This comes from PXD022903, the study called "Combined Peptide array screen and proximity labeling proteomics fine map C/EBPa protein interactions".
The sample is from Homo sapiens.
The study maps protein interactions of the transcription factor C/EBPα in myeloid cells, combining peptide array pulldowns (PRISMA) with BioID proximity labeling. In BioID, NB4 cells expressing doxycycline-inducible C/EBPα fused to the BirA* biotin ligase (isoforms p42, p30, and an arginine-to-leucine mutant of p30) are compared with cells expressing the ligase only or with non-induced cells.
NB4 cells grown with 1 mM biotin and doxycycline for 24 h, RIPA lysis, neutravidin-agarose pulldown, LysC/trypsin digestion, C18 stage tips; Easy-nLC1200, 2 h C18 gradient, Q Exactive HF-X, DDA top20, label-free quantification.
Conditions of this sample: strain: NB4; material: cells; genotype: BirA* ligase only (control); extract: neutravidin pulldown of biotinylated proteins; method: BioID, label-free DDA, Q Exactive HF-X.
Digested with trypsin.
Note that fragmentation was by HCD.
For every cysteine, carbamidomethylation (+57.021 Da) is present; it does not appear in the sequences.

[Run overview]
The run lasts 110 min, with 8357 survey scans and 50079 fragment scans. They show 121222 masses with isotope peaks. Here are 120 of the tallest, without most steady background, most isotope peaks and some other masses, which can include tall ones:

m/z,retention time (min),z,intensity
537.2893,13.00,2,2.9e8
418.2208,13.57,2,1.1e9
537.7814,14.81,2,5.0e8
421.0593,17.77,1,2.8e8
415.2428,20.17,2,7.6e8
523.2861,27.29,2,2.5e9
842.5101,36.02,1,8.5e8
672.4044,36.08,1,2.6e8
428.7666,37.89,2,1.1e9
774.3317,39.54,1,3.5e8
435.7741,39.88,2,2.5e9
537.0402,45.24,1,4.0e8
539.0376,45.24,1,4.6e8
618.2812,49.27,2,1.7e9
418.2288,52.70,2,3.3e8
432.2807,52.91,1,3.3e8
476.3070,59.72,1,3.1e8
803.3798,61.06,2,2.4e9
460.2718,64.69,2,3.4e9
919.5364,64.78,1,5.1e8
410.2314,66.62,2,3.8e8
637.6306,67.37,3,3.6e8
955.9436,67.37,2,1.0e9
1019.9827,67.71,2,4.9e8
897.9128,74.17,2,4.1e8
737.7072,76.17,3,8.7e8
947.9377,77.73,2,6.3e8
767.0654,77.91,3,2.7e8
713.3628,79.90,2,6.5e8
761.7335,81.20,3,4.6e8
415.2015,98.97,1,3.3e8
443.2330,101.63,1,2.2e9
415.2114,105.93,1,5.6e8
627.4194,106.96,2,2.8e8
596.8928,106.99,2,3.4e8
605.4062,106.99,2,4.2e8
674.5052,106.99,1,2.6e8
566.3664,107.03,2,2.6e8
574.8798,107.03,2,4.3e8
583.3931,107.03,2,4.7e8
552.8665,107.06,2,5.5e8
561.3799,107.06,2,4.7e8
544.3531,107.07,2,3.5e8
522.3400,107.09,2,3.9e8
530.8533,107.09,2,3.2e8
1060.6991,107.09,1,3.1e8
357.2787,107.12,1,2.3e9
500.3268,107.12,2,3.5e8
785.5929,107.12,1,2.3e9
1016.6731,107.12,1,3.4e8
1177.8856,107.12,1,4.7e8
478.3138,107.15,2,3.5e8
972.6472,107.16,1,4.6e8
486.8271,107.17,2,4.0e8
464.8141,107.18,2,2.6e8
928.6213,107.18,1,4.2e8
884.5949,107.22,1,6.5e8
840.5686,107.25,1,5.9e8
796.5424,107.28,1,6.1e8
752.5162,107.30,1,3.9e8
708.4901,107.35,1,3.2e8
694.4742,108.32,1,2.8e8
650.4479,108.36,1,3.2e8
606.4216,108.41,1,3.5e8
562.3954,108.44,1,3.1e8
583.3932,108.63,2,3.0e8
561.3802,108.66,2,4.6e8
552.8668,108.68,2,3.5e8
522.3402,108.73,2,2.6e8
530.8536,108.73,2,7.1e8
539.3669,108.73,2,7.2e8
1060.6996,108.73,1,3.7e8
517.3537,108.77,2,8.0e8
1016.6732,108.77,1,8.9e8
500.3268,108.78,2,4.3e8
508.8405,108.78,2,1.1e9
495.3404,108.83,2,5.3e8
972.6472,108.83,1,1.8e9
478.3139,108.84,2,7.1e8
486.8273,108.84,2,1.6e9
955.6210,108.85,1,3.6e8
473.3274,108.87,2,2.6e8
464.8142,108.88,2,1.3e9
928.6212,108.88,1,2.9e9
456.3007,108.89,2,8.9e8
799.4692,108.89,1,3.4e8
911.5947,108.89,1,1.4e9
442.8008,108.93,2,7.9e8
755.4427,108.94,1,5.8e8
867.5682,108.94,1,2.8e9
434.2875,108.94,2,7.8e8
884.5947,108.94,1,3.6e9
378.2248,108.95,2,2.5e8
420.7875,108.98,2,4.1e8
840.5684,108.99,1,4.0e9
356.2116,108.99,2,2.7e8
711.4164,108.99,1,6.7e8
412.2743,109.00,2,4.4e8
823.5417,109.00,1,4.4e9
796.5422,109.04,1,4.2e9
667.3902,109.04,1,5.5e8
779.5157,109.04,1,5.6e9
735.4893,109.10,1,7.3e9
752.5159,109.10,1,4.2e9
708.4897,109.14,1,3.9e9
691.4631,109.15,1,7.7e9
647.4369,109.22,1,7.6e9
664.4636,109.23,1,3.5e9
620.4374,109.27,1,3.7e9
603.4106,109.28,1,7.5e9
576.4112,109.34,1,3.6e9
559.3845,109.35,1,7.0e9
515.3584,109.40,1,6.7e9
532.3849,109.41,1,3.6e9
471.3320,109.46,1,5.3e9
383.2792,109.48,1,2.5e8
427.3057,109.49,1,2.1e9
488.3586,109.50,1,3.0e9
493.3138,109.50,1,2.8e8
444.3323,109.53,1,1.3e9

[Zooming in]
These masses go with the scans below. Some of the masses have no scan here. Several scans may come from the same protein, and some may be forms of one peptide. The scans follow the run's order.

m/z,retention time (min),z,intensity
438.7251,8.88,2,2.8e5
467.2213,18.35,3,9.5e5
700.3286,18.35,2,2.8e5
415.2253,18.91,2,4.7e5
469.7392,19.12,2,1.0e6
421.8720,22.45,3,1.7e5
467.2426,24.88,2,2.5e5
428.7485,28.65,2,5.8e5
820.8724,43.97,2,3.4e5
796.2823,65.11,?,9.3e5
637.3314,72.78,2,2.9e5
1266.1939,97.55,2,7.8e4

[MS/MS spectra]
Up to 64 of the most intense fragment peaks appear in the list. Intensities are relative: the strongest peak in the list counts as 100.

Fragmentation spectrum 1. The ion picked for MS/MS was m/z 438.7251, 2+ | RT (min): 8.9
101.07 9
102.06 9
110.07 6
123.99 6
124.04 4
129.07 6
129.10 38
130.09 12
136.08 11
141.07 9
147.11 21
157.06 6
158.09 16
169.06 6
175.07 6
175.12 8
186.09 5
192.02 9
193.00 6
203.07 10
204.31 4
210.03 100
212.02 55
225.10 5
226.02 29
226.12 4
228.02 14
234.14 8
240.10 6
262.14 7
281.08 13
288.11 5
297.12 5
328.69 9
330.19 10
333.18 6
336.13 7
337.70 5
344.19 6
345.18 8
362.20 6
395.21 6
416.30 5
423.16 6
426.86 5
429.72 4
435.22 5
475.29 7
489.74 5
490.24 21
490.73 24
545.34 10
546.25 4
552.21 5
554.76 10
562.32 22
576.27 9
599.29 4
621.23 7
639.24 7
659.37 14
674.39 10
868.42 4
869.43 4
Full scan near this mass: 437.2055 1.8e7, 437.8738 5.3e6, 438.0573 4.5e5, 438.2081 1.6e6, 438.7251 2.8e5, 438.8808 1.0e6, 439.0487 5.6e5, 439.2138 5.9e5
Ions assigned: immonium Q = 101.07, immonium E = 102.06, y1-H2O = 129.10, y1-NH3 = 130.09, y1 = 147.11, y2 = 234.14, y3-H2O = 344.19, y3-NH3 = 345.18, y3 = 362.20, y7++ = 395.21, precursor-H2O++ = 429.72, y4 = 475.29
Top hit: SEANLQSK
Posterior probability: 0.90

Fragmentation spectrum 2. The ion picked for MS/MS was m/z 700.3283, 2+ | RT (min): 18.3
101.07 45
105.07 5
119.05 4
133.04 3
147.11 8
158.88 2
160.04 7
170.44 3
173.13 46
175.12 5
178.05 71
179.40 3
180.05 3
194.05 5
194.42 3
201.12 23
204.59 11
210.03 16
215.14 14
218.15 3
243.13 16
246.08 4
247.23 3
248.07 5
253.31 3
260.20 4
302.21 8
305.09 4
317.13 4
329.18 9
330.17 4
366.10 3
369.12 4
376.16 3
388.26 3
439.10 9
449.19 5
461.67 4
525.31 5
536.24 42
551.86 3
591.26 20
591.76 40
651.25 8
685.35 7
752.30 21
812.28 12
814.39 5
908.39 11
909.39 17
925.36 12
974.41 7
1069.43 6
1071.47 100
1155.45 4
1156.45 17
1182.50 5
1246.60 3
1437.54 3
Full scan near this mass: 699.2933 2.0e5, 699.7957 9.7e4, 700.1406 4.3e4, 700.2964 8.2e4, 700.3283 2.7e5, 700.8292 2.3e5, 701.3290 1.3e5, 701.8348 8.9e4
Ions assigned: immonium Q = 101.07, immonium C(cam) = 133.04, y1 = 147.11, a2 = 173.13, b2 = 201.12, y2 = 260.20, b3 = 329.18, y3 = 388.26, y4 = 525.31, y8++ = 536.24, y9-H2O++ = 591.26, y9-NH3++ = 591.76, y5 = 685.35, int. PCECHQ = 812.28, y6 = 814.39, y7 = 974.41, y8 = 1071.47, y9-NH3 = 1182.50
Top hit: SLQPCECHQIK
Posterior probability: 0.99
Apparently also in the isolation window: LESCGVTSDNCR, 2+, precursor 699.29. Ions: y1 = 175.12, b2 = 243.13, b3 = 330.17, y3 = 449.19, y5 = 651.25, y6 = 752.30, y8 = 908.39, y10 = 1155.45

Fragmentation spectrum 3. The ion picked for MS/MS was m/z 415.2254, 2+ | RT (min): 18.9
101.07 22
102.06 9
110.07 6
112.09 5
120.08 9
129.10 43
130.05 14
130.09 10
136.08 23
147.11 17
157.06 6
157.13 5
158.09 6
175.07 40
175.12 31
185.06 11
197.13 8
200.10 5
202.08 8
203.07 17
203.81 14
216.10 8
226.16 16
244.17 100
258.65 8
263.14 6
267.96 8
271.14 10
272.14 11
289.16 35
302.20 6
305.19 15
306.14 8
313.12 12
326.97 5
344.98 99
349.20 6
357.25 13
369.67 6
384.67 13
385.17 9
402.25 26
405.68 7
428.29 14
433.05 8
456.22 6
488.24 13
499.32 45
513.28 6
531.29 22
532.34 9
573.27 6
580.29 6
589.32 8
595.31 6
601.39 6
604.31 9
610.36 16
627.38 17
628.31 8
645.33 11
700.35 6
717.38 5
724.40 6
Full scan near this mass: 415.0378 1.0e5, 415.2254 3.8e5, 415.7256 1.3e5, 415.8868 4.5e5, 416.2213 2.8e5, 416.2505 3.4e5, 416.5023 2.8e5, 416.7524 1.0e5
Ions assigned: immonium Q = 101.07, y1-H2O = 129.10, y1-NH3 = 130.09, y1 = 147.11, a2 = 175.07, b2-H2O = 185.06, b2 = 203.07, y2-H2O = 226.16, y2 = 244.17, int. QAA = 271.14, b3-H2O = 313.12, y7-NH3++ = 349.20, y3 = 357.25, y4 = 428.29, y5 = 499.32, y6-NH3 = 610.36, y6 = 627.38
Top hit: DSQAALPK
Posterior probability: 0.99
Apparently also in the isolation window: TKEEINELNR, 3+, precursor 415.89. Ions: y1 = 175.12, y2 = 289.16, y3 = 402.25, b4 = 488.24, y4 = 531.29, y5 = 645.33

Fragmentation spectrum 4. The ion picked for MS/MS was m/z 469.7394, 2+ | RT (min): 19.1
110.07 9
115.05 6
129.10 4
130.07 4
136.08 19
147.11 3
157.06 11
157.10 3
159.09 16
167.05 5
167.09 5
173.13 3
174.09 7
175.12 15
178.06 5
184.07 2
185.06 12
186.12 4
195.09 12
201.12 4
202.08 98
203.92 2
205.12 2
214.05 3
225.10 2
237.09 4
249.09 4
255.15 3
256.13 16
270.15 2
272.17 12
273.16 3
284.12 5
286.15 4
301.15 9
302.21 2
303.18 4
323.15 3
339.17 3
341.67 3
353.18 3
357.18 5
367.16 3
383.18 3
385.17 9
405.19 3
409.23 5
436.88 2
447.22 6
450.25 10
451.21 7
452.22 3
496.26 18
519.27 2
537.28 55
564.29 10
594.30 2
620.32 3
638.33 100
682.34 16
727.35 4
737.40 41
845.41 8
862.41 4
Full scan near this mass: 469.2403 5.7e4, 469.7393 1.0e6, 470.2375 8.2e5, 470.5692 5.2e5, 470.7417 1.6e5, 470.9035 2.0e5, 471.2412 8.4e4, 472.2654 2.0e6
Ions assigned: int. VT-CO = 173.13, a2 = 174.09, y1 = 175.12, b2-H2O = 184.07, b2-NH3 = 185.06, int. VT = 201.12, b2 = 202.08, a3 = 273.16, b3-NH3 = 284.12, y2-NH3 = 286.15, b3 = 301.15, y2 = 303.18, b4-NH3 = 385.17, y3 = 450.25, y4-H2O = 519.27, y4 = 537.28, y5-H2O = 620.32, y5 = 638.33, y6 = 737.40
Top hit: SNVTSFQR
Posterior probability: 0.99

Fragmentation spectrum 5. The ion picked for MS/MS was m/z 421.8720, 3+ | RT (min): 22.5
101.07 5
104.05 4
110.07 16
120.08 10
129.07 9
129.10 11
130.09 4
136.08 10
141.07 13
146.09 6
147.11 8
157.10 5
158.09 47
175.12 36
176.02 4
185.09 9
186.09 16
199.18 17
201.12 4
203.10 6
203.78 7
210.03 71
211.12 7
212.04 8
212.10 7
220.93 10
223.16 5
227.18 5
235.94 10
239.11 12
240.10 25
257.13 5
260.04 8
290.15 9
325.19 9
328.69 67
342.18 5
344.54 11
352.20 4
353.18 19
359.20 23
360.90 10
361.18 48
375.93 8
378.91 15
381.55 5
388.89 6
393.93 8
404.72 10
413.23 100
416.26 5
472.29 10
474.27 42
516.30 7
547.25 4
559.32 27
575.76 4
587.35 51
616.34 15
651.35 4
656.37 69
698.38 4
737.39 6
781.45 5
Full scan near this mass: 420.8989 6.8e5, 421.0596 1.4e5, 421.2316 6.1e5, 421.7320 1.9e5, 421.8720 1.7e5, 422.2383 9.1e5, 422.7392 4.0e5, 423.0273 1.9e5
Ions assigned: immonium M = 104.05, y1-H2O = 129.10, y1-NH3 = 130.09, y1 = 147.11, b4 = 325.19, y11++ = 547.25, y12++ = 575.76
Top hit: LGPGCGMMAGGKK
Posterior probability: 0.90

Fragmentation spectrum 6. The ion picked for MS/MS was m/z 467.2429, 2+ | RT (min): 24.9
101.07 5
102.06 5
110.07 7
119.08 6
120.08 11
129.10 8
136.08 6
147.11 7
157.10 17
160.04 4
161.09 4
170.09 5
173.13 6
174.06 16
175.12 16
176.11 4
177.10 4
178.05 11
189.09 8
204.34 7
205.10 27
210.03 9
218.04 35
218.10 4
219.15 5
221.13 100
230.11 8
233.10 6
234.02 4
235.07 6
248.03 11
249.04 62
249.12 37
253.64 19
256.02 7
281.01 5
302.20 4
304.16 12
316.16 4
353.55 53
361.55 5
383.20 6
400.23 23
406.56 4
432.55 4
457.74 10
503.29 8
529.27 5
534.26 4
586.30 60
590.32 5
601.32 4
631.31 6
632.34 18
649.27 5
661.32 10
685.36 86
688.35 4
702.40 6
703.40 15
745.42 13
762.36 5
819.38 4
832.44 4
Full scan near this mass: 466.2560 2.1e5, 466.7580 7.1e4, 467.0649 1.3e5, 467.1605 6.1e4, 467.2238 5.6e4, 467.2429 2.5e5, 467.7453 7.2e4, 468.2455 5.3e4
Ions assigned: immonium Q = 101.07, immonium E = 102.06, immonium F = 120.08, int. VG-CO = 129.10, int. VG = 157.10, y1 = 175.12, a2 = 221.13, b2 = 249.12, y3-NH3 = 383.20, y3 = 400.23, y4 = 529.27, y5 = 586.30, b6 = 631.31, y6 = 685.36
Top hit: TFVGEPQR
Posterior probability: 0.99

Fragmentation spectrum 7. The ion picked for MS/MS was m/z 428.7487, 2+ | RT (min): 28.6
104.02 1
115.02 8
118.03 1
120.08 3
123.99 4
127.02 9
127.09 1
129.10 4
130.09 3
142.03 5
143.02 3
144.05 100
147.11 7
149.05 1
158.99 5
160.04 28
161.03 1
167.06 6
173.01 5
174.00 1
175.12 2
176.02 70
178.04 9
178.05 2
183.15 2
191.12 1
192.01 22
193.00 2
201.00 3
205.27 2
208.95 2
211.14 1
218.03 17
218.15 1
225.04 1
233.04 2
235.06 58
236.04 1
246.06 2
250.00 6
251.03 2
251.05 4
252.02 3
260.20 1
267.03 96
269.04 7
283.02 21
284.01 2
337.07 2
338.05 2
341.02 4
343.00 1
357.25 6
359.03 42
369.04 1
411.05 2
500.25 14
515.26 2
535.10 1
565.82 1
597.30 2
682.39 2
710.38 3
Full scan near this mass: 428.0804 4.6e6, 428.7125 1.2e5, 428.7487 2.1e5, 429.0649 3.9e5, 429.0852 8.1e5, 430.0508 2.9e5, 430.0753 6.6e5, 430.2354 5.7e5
Ions assigned: y1-H2O = 129.10, y1-NH3 = 130.09, y1 = 147.11, y2 = 260.20, y3 = 357.25, b4 = 500.25, b5 = 597.30, a6 = 682.39, b6 = 710.38
Top hit: DRLDPLK
Posterior probability: 0.65

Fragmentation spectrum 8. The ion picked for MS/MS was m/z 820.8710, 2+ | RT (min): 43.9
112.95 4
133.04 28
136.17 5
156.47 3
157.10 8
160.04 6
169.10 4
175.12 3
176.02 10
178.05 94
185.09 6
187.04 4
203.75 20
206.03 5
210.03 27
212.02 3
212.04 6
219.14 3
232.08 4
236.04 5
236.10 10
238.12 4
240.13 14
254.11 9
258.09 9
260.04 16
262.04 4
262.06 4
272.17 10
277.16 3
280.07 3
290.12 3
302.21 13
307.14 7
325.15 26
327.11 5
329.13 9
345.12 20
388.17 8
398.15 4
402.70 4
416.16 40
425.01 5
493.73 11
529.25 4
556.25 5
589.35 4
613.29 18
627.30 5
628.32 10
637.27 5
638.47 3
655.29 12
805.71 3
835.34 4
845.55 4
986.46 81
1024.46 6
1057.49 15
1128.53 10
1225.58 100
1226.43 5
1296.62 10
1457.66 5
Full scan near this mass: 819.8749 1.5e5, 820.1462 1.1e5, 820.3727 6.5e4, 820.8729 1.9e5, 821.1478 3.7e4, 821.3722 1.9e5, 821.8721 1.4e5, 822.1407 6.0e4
Ions assigned: immonium C(cam) = 133.04, a2 = 157.10, int. AP = 169.10, y1 = 175.12, b2 = 185.09, int. CA = 232.08, int. APA = 240.13, int. PC = 258.09, y2 = 272.17, b3-H2O = 327.11, int. PCA = 329.13, b3 = 345.12, a4 = 388.17, b4-H2O = 398.15, b4 = 416.16, y8++ = 493.73, y9++ = 529.25, y10-NH3++ = 556.25, y11++ = 613.29, a7 = 627.30, y5 = 628.32, b7-H2O = 637.27, b7 = 655.29, y8 = 986.46, y9 = 1057.49, y10 = 1128.53, y11 = 1225.58, y12 = 1296.62
Top hit: SPCAPAAPCTPCVPR
Posterior probability: 0.99

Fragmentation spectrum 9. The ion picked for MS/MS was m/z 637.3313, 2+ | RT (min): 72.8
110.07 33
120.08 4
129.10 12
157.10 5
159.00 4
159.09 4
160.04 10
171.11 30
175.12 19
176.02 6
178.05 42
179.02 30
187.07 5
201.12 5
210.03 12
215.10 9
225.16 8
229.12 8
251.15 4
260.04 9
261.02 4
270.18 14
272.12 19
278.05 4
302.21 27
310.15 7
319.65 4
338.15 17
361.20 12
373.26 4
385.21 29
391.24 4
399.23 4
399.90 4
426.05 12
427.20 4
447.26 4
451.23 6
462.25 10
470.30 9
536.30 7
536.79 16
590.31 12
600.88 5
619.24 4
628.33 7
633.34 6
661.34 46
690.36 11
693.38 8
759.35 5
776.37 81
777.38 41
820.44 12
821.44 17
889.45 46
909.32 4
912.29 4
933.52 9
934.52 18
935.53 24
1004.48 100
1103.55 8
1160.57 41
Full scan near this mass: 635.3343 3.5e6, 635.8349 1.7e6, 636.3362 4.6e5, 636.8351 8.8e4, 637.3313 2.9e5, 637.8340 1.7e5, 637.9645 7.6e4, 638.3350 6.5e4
Ions assigned: int. GV-CO = 129.10, int. GV = 157.10, immonium W = 159.09, b2 = 171.11, y1 = 175.12, int. DA = 187.07, int. DL-CO = 201.12, int. VD = 215.10, int. DL = 229.12, b3 = 270.18, int. GVD = 272.12, y2 = 361.20, b4 = 385.21, y3 = 462.25, y4 = 590.31, precursor-H2O++ = 628.33, y5 = 661.34, y6-NH3 = 759.35, y6 = 776.37, y7 = 889.45, y8 = 1004.48, y9 = 1103.55, y10 = 1160.57
Top hit: LGVDLDAQTWR
Posterior probability: 0.99

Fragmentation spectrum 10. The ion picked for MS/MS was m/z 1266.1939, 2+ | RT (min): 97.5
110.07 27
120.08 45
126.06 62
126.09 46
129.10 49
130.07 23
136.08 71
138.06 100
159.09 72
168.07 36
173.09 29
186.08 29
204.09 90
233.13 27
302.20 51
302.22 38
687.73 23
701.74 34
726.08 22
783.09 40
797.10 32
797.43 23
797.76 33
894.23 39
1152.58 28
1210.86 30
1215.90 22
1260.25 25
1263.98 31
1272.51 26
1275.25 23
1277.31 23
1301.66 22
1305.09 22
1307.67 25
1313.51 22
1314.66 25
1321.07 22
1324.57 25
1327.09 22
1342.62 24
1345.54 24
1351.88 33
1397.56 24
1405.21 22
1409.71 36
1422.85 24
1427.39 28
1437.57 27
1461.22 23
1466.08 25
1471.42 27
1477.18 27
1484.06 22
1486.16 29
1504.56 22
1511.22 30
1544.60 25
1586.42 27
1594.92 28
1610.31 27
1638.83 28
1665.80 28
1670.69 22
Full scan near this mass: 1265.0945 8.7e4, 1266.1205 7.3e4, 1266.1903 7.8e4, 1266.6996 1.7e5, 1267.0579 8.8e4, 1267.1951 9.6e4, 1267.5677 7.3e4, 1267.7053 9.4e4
Ions assigned: no assignments
Top hit: unidentified

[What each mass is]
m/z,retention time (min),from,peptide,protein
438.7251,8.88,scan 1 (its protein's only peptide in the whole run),SEANLQSK,P2RY1 (rests on one peptide)
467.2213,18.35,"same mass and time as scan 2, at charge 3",SLQPCECHQIK,WDR70
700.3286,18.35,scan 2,SLQPCECHQIK,WDR70
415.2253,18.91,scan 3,DSQAALPK,DBN1
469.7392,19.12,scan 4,SNVTSFQR,ELP4
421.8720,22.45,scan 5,LGPGCGMMAGGKK,ELP4
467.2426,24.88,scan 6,TFVGEPQR,USP36
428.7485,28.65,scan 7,DRLDPLK (uncertain),"WDR70, if the peptide is right"
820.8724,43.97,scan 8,SPCAPAAPCTPCVPR,-
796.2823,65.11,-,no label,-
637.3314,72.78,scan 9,LGVDLDAQTWR,GART
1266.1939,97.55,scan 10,no label,-

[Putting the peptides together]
- Scans 4 and 5: 2 peptides of Elongator complex protein 4 (ELP4, Q96EB1). These scans cover residues 24-31 and 408-420 of its 424 residues.